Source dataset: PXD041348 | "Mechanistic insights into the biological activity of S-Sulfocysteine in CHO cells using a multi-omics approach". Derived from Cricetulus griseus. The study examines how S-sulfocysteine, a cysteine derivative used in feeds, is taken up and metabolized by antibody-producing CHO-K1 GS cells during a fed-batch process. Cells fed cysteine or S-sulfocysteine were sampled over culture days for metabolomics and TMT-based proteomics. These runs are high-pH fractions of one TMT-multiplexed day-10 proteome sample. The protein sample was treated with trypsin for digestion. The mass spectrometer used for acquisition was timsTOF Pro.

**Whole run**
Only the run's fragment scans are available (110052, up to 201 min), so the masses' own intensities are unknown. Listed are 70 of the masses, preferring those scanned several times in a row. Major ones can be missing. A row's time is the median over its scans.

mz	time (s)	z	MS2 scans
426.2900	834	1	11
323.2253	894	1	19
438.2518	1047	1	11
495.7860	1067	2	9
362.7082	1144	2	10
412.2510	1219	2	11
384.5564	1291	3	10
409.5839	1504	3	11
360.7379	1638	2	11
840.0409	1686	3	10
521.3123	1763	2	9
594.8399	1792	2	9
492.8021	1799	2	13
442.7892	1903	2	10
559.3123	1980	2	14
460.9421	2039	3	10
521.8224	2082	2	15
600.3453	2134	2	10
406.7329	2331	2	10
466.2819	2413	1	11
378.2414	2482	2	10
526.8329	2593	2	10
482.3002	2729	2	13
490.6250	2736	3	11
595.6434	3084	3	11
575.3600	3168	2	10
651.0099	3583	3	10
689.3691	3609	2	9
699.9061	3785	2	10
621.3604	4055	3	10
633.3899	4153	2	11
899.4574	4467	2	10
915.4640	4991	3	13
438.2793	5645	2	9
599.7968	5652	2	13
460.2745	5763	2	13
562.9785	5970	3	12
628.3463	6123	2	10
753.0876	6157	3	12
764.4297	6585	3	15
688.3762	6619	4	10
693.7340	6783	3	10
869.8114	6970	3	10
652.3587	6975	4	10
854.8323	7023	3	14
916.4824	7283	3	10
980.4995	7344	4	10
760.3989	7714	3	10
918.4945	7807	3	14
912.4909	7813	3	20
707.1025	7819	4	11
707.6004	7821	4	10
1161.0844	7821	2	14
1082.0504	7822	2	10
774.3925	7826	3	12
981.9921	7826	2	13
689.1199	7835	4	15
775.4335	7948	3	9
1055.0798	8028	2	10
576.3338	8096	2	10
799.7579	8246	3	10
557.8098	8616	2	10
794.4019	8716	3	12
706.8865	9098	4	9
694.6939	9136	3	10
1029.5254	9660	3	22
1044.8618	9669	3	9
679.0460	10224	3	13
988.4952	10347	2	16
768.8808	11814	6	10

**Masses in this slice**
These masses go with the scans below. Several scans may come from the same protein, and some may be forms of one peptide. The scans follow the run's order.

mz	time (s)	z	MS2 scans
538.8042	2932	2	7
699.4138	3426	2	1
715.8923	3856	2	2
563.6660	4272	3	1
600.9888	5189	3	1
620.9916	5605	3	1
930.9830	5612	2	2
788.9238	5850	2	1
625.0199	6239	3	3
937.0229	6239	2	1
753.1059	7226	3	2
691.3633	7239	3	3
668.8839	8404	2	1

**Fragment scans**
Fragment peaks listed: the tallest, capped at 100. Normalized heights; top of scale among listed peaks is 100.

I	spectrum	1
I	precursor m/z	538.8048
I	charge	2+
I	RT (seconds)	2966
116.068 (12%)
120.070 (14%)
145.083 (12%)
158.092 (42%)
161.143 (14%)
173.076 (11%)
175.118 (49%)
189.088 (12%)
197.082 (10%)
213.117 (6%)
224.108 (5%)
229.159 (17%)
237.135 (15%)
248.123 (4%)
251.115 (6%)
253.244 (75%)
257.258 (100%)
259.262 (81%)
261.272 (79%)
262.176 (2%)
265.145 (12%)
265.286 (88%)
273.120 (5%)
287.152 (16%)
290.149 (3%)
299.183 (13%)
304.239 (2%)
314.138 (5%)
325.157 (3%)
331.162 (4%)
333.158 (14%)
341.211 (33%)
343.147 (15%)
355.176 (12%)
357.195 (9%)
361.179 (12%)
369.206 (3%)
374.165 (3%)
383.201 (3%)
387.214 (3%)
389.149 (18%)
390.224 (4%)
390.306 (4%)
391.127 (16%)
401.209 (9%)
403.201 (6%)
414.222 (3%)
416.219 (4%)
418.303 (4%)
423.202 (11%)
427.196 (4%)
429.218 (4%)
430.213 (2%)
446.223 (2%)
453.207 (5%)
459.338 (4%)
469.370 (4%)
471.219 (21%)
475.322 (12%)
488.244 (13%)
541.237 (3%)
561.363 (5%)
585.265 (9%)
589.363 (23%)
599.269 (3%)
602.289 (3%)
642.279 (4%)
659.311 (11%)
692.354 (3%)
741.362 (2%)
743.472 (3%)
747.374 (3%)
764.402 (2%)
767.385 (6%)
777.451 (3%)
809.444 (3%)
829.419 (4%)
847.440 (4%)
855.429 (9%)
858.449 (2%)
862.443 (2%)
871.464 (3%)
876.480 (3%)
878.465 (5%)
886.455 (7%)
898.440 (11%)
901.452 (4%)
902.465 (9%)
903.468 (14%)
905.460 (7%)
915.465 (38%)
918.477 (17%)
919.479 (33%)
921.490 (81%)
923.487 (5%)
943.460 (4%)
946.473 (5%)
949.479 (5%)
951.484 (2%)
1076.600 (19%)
Peak labels:
y(1)	175.118
y(2)	290.149
y(4)	488.244
y(5)	602.289
y(6)	659.311
b(1)	418.303
b(2)	475.322
b(3)	589.363
y(1)-NH3	158.092
y(2)-NH3	273.120
y(3)-NH3	374.165
y(4)-NH3	471.219
y(5)-NH3	585.265
y(6)-NH3	642.279
a(1)	390.306
a(3)	561.363
prec	1076.600
Call: (+304.21)-LGNPTDR
Probability correct: 0.95

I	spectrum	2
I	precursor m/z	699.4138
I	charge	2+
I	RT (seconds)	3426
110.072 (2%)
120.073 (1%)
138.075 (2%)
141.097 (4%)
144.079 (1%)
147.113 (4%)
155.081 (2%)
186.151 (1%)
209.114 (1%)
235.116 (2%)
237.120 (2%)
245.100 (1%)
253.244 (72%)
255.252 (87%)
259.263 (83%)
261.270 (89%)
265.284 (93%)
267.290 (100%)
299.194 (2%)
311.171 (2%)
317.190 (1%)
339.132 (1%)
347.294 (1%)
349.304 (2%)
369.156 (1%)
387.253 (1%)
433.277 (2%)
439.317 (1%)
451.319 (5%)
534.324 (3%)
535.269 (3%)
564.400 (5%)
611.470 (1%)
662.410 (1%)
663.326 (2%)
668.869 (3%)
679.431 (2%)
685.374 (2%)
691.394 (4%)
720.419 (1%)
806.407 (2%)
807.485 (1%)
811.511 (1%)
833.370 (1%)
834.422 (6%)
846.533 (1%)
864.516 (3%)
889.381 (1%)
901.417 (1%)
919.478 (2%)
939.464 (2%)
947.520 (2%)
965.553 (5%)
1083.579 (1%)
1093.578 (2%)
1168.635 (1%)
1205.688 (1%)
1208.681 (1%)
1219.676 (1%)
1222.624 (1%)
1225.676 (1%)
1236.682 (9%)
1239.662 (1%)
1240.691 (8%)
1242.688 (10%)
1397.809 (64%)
Peak labels:
y(1)	451.319
y(2)	564.400
y(3)	679.431
y(4)	807.485
y(5)	864.516
y(6)	965.553
b(1)	433.277
b(2)	534.324
b(5)	834.422
b(6)	947.520
y(3)-NH3	662.410
Call: (+304.21)-QTGQDLK(+304.21)
Probability correct: 0.90

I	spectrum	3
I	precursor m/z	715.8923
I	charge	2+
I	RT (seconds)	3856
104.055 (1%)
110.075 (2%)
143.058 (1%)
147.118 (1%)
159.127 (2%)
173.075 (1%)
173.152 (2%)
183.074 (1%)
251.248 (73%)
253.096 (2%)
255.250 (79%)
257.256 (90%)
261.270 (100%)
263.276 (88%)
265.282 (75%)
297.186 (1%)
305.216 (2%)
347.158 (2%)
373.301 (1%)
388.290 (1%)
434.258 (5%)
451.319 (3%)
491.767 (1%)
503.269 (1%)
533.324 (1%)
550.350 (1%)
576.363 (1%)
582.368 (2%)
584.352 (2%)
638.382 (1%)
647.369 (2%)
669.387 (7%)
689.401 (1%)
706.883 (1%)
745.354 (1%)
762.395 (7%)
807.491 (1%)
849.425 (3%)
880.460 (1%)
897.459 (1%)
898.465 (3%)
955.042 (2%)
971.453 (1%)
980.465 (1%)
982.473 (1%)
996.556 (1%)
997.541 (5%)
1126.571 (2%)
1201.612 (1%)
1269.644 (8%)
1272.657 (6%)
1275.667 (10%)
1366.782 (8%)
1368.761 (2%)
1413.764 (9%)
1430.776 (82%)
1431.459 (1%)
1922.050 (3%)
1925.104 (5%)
Peak labels:
y(1)	451.319
y(2)	582.368
y(3)	669.387
y(5)	898.465
y(6)	997.541
b(1)	434.258
b(2)	533.324
b(3)	647.369
b(4)	762.395
b(5)	849.425
b(6)	980.465
y(5)-H2O	880.460
prec-H2O 2+	706.883
prec	1430.776
imm M	104.055
whole tag	305.216
Call: (+304.21)-EVNDSMK(+304.21)
Probability correct: 0.90

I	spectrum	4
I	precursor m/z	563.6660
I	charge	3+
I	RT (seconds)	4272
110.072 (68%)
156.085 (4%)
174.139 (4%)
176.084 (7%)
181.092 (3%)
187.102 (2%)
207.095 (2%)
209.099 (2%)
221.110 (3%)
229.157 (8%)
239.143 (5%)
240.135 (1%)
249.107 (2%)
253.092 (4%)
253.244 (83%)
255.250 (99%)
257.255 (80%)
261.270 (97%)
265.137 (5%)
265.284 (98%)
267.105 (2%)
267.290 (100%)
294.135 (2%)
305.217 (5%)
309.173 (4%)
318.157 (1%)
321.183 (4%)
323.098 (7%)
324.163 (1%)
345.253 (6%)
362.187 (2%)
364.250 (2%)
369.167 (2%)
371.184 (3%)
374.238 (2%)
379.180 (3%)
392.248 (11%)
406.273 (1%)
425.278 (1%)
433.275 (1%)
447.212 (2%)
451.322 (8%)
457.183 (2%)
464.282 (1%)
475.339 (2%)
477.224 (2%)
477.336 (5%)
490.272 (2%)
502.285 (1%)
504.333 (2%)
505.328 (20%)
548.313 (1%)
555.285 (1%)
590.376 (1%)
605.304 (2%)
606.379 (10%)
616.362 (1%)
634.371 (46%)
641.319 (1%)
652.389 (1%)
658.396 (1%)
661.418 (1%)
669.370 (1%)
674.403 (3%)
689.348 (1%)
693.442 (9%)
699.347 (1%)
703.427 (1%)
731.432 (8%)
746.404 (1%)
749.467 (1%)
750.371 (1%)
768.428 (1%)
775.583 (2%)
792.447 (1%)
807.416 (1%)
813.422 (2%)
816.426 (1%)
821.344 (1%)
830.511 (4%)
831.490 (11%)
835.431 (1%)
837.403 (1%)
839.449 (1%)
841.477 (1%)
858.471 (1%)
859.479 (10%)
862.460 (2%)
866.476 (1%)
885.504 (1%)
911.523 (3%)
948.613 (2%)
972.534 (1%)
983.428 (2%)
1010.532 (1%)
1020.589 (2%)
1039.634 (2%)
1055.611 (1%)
Peak labels:
y(1)	451.322
y(3)	693.442
y(4)	830.511
y(6)	1055.611
b(1)	392.248
b(2)	505.328
b(3)	634.371
b(4)	731.432
b(5)	859.479
b(3)-H2O	616.362
b(5)-H2O	841.477
a(1)	364.250
a(2)	477.336
a(3)	606.379
a(4)	703.427
a(5)	831.490
internal-PQHEL	605.304
imm H	110.072
Call: (+304.21)-SLEPQHELK(+304.21)
Probability correct: 0.99

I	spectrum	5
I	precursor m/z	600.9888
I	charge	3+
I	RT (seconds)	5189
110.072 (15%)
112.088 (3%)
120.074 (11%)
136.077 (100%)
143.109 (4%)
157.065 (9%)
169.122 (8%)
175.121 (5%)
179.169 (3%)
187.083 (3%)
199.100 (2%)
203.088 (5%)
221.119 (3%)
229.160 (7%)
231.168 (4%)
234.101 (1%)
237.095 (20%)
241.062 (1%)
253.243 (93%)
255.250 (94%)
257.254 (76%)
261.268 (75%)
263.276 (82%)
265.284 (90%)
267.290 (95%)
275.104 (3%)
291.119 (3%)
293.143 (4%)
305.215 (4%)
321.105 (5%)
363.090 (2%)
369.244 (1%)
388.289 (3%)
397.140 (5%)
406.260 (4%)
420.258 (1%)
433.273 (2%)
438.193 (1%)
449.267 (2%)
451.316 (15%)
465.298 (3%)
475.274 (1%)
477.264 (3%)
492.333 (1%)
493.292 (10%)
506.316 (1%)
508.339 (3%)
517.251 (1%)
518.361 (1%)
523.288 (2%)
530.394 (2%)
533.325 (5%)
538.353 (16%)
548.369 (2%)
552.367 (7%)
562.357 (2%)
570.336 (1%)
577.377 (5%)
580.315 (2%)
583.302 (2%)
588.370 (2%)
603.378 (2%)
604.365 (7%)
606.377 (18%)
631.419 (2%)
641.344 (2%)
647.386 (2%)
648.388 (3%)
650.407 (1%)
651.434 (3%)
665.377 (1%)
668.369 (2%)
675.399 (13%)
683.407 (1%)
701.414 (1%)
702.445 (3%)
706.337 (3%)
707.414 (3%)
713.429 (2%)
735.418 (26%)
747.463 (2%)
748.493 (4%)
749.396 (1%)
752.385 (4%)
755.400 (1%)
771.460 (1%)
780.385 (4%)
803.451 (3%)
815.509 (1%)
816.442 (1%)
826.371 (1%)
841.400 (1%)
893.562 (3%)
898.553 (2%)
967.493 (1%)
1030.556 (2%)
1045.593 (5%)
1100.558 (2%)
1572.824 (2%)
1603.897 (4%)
Peak labels:
y(1)	451.316
y(2)	538.353
y(3)	701.414
y(4)	816.442
b(1)	406.260
b(2)	493.292
b(3)	606.377
b(4)	735.418
b(7)	1100.558
y(3)-H2O	683.407
b(3)-H2O	588.370
b(6)-H2O	967.493
a(2)	465.298
imm Y	136.077
whole tag	305.215
Call: (+304.21)-TSLEYSDYSK(+304.21)
Probability correct: 0.95

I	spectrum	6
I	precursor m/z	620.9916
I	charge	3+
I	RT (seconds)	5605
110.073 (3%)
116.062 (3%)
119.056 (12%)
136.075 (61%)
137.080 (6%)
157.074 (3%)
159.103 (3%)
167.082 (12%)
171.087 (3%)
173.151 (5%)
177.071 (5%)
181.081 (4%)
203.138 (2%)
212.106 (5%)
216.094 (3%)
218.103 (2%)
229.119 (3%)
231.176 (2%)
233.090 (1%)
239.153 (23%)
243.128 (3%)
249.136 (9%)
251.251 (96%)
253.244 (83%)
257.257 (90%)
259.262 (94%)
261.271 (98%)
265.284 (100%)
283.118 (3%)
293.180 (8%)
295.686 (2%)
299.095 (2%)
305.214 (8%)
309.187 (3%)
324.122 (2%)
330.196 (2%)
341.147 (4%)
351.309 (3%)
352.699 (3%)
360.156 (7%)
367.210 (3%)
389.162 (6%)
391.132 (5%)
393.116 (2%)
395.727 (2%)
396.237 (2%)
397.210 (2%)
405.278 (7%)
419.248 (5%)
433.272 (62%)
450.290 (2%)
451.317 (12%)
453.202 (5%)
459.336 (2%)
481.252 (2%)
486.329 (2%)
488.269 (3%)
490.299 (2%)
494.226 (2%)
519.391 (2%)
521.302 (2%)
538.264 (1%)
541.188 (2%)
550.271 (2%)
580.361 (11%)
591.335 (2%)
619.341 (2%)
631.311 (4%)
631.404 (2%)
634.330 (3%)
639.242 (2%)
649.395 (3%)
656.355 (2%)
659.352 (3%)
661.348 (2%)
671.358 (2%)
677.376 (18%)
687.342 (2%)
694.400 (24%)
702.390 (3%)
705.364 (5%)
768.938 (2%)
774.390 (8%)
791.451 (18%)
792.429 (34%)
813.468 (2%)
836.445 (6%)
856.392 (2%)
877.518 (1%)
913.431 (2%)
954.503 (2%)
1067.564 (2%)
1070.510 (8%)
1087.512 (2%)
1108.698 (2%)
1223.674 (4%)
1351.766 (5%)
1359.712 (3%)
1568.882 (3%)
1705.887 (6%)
Peak labels:
y(1)	451.317
y(2)	580.361
y(3)	694.400
y(4)	791.451
y(4) 2+	396.237
b(1)	433.272
b(4)	792.429
b(6)	1070.510
y(3)-NH3	677.376
a(1)	405.278
a(3)	649.395
internal-PNE	341.147
internal-PFD	360.156
internal-FDYD	541.188
imm Y	136.075
whole tag	305.214
imm Y M+1	137.080
Call: (+304.21)-QPFDYDPNEK(+304.21)
Probability correct: 0.99

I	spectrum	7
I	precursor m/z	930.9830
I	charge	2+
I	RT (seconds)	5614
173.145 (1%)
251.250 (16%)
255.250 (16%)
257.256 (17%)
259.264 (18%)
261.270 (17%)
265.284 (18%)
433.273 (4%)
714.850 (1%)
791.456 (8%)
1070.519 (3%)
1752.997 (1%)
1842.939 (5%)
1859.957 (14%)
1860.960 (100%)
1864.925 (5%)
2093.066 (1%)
The same neutral mass as scan 6, at another charge and at about the same time. Recurring here: scan 6's b(1), b(6) and y(4).
Peak labels:
y(4)	791.456
y(9) 2+	714.850
b(1)	433.273
b(6)	1070.519
prec	1860.960
Call: (+304.21)-QPFDYDPNEK(+304.21)
Probability correct: 0.60

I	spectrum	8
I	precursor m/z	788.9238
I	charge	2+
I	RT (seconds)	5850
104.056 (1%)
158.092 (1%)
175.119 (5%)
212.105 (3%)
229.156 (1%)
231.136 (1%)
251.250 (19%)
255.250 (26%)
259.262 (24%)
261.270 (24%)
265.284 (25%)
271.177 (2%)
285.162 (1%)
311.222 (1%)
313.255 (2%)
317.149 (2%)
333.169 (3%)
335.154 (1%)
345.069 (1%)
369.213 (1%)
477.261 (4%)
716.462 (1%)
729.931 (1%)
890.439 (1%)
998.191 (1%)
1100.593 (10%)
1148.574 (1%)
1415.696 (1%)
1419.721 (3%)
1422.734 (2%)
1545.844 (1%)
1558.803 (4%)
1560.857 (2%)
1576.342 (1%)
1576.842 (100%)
Peak labels:
y(1)	175.119
y(11)	1100.593
b(2)	477.261
b(6)	890.439
y(1)-NH3	158.092
y(2)-NH3	271.177
prec	1576.842
Call: (+304.21)-GDPNMASAVAAIR
Probability correct: 0.90

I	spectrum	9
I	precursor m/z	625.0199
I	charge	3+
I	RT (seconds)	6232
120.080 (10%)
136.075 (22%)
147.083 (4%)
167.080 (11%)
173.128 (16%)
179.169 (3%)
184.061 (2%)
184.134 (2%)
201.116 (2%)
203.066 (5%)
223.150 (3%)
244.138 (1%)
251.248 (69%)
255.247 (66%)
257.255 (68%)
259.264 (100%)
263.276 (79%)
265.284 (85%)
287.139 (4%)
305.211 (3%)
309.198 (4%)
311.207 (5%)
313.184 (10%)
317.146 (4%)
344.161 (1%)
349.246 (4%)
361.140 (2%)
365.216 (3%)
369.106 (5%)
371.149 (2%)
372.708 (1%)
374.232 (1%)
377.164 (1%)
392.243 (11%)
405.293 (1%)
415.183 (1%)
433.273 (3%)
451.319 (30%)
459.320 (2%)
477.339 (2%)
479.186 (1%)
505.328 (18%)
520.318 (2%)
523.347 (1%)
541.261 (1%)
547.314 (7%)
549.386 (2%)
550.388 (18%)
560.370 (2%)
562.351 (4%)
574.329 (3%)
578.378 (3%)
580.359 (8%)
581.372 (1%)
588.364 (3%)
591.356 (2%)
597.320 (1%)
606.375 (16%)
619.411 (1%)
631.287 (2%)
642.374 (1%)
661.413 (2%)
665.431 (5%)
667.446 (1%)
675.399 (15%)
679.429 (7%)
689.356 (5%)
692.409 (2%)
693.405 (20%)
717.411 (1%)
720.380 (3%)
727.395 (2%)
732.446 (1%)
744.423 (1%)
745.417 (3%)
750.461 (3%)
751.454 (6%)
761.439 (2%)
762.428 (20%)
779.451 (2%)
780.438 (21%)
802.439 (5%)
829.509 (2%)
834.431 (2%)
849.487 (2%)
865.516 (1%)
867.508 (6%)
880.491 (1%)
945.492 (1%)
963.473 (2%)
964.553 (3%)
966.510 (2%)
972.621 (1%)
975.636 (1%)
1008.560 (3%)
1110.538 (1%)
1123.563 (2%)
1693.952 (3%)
Peak labels:
y(1)	451.319
y(2)	550.388
y(3)	679.429
y(4)	750.461
y(7) 2+	547.314
b(1)	392.243
b(2)	505.328
b(3)	606.375
b(4)	693.405
b(5)	780.438
b(7)	1008.560
b(8)	1123.563
y(3)-H2O	661.413
y(4)-H2O	732.446
y(6)-NH3	963.473
b(3)-H2O	588.364
b(4)-H2O	675.399
b(5)-H2O	762.428
a(2)	477.339
a(3)	578.378
internal-LDDA	415.183
whole tag	305.211
Call: (+304.21)-SLTSSLDDAEVK(+304.21)
Probability correct: 0.99
Probably mixed in: (+304.21)-QGGPTYYIDTNALR, 3+, precursor 625.00. Ions: y(5) 574.329, y(6) 689.356, b(5) 745.417, y(7) 802.439

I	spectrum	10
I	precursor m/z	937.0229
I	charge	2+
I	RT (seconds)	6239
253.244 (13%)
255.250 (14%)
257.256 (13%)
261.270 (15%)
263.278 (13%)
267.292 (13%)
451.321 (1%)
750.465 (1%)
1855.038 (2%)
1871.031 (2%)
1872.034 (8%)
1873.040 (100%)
Peak labels:
y(1)	451.321
y(4)	750.465
prec	1873.040
Call: (+304.21)-SLTSSLDDAEVK(+304.21)
Probability correct: 0.60

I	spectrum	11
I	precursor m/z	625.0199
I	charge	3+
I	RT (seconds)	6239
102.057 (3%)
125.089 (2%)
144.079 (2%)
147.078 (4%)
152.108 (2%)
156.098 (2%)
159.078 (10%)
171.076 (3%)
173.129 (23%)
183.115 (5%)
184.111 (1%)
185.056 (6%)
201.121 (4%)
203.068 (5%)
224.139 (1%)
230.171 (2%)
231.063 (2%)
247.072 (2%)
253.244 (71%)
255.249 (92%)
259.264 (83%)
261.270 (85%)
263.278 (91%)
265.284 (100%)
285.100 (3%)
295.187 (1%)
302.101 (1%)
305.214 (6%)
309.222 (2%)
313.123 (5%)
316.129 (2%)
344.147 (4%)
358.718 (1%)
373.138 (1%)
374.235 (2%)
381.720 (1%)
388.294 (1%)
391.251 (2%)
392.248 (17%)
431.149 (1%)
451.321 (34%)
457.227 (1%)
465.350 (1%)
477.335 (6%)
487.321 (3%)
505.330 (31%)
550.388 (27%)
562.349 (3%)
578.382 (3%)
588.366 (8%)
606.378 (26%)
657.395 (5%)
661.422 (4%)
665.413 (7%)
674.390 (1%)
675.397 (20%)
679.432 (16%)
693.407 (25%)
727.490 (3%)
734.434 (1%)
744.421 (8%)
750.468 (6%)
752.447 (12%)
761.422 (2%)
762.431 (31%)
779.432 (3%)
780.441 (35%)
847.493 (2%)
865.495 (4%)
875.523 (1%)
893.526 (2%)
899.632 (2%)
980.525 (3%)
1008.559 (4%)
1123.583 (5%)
The same precursor as scan 9 and at about the same time. The peaks in common include that scan's b(4), b(5), b(7), b(8), y(1), y(2), y(3) and y(4).
Peak labels:
y(1)	451.321
y(2)	550.388
y(3)	679.432
y(4)	750.468
y(5)	865.495
y(6)	980.525
b(1)	392.248
b(2)	505.330
b(3)	606.378
b(4)	693.407
b(5)	780.441
b(6)	893.526
b(7)	1008.559
b(8)	1123.583
y(3)-H2O	661.422
y(5)-H2O	847.493
b(2)-H2O	487.321
b(3)-H2O	588.366
b(4)-H2O	675.397
b(5)-H2O	762.431
b(6)-H2O	875.523
a(2)	477.335
a(3)	578.382
a(4)	665.413
a(5)	752.447
internal-DDA	302.101
internal-LDD	344.147
whole tag	305.214
Call: (+304.21)-SLTSSLDDAEVK(+304.21)
Probability correct: 0.99

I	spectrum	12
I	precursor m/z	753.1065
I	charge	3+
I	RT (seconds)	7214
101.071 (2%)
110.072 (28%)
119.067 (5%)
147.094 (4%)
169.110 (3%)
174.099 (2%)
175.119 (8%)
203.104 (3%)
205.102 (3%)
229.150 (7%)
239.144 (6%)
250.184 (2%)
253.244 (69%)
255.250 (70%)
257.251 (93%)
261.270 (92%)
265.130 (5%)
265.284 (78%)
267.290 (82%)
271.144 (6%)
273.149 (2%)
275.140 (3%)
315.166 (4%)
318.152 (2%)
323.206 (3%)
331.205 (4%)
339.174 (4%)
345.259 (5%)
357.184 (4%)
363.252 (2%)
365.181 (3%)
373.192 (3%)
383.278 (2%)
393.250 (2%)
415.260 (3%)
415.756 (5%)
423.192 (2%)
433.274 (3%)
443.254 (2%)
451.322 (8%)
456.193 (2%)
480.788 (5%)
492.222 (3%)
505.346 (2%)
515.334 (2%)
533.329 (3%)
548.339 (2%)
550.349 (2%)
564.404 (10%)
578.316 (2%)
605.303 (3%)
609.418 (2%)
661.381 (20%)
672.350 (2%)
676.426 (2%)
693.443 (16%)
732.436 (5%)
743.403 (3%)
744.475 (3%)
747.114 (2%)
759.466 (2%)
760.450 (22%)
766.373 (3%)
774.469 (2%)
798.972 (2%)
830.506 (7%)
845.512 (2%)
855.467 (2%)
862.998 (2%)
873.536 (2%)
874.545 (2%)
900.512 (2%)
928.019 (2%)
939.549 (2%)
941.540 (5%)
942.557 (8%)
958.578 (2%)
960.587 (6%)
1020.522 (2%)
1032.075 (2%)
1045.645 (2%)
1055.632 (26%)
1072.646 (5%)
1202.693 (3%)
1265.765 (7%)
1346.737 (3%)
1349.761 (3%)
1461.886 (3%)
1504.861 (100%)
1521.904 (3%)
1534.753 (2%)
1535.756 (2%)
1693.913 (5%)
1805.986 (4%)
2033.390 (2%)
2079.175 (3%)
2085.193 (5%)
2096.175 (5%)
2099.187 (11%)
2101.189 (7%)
Against scan 4, this peptide measures about 568.32 Da heavier. Shared peaks include that scan's y(1), y(3), y(4) and y(6). Shifted by that mass: that scan's b(1) to 960.587 (b(6) here), b(3) to 1202.693 (b(8) here).
Peak labels:
y(1)	451.322
y(2)	564.404
y(3)	693.443
y(4)	830.506
y(4) 2+	415.756
y(5)	958.578
y(6)	1055.632
y(11) 2+	798.972
y(12) 2+	862.998
b(2)	533.329
b(3)	661.381
b(4)	760.450
b(5)	873.536
b(6)	960.587
b(8)	1202.693
b(12)	1693.913
y(3)-NH3	676.426
y(5)-NH3	941.540
b(6)-H2O	942.557
prec-H2O 3+	747.114
imm Q	101.071
imm H	110.072
Call: (+304.21)-VEQVLSLEPQHELK(+304.21)
Probability correct: 0.99

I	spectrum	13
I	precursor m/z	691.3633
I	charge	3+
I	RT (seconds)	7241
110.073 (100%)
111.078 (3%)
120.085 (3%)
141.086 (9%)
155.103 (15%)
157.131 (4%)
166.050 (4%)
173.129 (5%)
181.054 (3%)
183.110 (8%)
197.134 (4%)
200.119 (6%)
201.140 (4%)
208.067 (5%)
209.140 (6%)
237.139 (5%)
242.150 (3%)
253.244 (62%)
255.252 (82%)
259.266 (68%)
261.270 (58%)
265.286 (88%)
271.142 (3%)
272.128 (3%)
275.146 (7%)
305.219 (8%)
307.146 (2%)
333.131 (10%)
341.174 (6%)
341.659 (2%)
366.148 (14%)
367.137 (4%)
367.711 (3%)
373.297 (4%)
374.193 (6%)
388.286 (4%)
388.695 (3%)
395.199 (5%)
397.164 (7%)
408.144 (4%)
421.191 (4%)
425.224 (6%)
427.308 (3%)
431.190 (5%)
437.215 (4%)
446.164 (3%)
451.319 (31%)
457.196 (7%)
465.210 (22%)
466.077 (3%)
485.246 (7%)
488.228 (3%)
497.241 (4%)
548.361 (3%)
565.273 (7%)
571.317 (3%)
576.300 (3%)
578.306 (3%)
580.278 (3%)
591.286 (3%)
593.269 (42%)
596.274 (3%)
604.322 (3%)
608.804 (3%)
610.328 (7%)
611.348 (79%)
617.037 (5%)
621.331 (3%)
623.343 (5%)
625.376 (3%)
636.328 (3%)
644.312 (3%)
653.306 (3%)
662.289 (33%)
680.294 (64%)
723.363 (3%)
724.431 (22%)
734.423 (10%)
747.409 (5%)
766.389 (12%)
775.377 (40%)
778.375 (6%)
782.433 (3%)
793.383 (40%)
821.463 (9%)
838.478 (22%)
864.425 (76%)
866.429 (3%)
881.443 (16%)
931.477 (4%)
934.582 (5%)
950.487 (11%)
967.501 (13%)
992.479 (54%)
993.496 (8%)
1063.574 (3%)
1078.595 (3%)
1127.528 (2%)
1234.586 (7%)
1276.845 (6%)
Peak labels:
y(1)	451.319
y(2)	611.348
y(3)	724.431
y(4)	838.478
y(5)	967.501
b(3)	366.148
b(4)	465.210
b(5)	593.269
b(6)	680.294
b(7)	793.383
b(8)	864.425
b(9)	992.479
b(11)	1234.586
y(4)-NH3	821.463
y(5)-NH3	950.487
y(6)-NH3	1063.574
b(6)-H2O	662.289
b(7)-H2O	775.377
b(9)-NH3 2+	488.228
b(11)-H2O 2+	608.804
a(4)	437.215
a(5)	565.273
internal-QL	242.150
imm H	110.073
imm H M+1	111.078
Call: (+42.01)-ADHVQSLAQLENLC(+57.02)K(+304.21)
Probability correct: 0.99

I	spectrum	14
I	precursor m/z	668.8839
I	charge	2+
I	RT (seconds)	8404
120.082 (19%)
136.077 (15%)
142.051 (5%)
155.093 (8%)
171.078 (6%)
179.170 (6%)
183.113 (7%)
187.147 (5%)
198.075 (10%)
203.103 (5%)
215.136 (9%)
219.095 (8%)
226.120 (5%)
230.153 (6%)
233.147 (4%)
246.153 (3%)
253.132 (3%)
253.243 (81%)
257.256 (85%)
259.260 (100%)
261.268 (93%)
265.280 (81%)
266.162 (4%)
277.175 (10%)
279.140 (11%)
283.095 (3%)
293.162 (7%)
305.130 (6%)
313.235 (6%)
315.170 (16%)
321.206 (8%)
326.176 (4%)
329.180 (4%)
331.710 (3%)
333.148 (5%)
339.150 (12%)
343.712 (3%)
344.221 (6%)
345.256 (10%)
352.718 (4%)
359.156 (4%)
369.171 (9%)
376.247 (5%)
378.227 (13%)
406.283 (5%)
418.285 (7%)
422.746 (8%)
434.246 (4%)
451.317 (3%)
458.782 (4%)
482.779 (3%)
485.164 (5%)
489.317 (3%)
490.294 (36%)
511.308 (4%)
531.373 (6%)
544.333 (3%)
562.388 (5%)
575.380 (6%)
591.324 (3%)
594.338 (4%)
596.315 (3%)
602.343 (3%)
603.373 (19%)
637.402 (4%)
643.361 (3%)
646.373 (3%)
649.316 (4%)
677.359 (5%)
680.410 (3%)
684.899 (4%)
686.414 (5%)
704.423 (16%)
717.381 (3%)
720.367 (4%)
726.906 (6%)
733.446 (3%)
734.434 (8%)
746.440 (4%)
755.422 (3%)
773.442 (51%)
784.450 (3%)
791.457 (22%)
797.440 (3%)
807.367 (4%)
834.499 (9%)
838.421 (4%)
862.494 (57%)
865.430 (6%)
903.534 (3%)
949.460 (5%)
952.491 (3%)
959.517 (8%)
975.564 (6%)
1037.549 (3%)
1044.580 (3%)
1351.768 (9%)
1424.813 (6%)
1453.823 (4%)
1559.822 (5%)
Peak labels:
y(2)	233.147
b(1)	376.247
b(2)	490.294
b(3)	603.373
b(4)	704.423
b(5)	791.457
b(6)	862.494
b(7)	975.564
y(2)-H2O	215.136
b(4)-H2O	686.414
b(5)-H2O	773.442
a(3)	575.380
a(6)	834.499
internal-NLT	329.180
Call: (+304.21)-ANLTSAIETL
Probability correct: 0.99

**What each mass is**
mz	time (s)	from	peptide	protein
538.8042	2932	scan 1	(+304.21)-LGNPTDR	Vesicle-associated membrane protein-associated protein B (G3GWU4)
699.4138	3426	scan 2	(+304.21)-QTGQDLK(+304.21)	Eif2b1
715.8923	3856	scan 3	(+304.21)-EVNDSMK(+304.21)	Xpo7
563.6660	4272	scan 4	(+304.21)-SLEPQHELK(+304.21)	Vesicle-associated membrane protein-associated protein B (G3GWU4)
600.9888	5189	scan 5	(+304.21)-TSLEYSDYSK(+304.21)	Eif2b1
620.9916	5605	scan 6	(+304.21)-QPFDYDPNEK(+304.21)	Vesicle-associated membrane protein-associated protein B (G3GWU4)
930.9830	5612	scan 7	(+304.21)-QPFDYDPNEK(+304.21) (uncertain)	Vesicle-associated membrane protein-associated protein B (G3GWU4), if the peptide is right
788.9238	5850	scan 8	(+304.21)-GDPNMASAVAAIR	Eif2b1
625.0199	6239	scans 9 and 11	(+304.21)-SLTSSLDDAEVK(+304.21)	Vesicle-associated membrane protein-associated protein B (G3GWU4)
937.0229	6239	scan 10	(+304.21)-SLTSSLDDAEVK(+304.21) (uncertain)	Vesicle-associated membrane protein-associated protein B (G3GWU4), if the peptide is right
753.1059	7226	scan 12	(+304.21)-VEQVLSLEPQHELK(+304.21)	Vesicle-associated membrane protein-associated protein B (G3GWU4)
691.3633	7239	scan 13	(+42.01)-ADHVQSLAQLENLC(+57.02)K(+304.21)	Xpo7
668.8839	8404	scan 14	(+304.21)-ANLTSAIETL	Eif2b1

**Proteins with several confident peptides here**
- Scans 1, 4, 6, 9, 11 and 12: 5 peptides of Vesicle-associated membrane protein-associated protein B (I79_002227, G3GWU4). These scans cover residues 40-53, 68-74, 110-119 and 165-176 of its 252 residues. Scans 7 and 10 may belong here too.
- Scans 2, 5, 8 and 14: 4 peptides of Translation initiation factor eIF2B subunit alpha (Eif2b1, A0A8C2MXF7). These scans cover residues 16-28, 47-56, 79-88 and 261-267 of its 305 residues.
- Scans 3 and 13: 2 peptides of Exportin-7 isoform X2 (Xpo7, A0A9J7HD08). These scans cover residues 2-16 and 1077-1083 of its 1096 residues.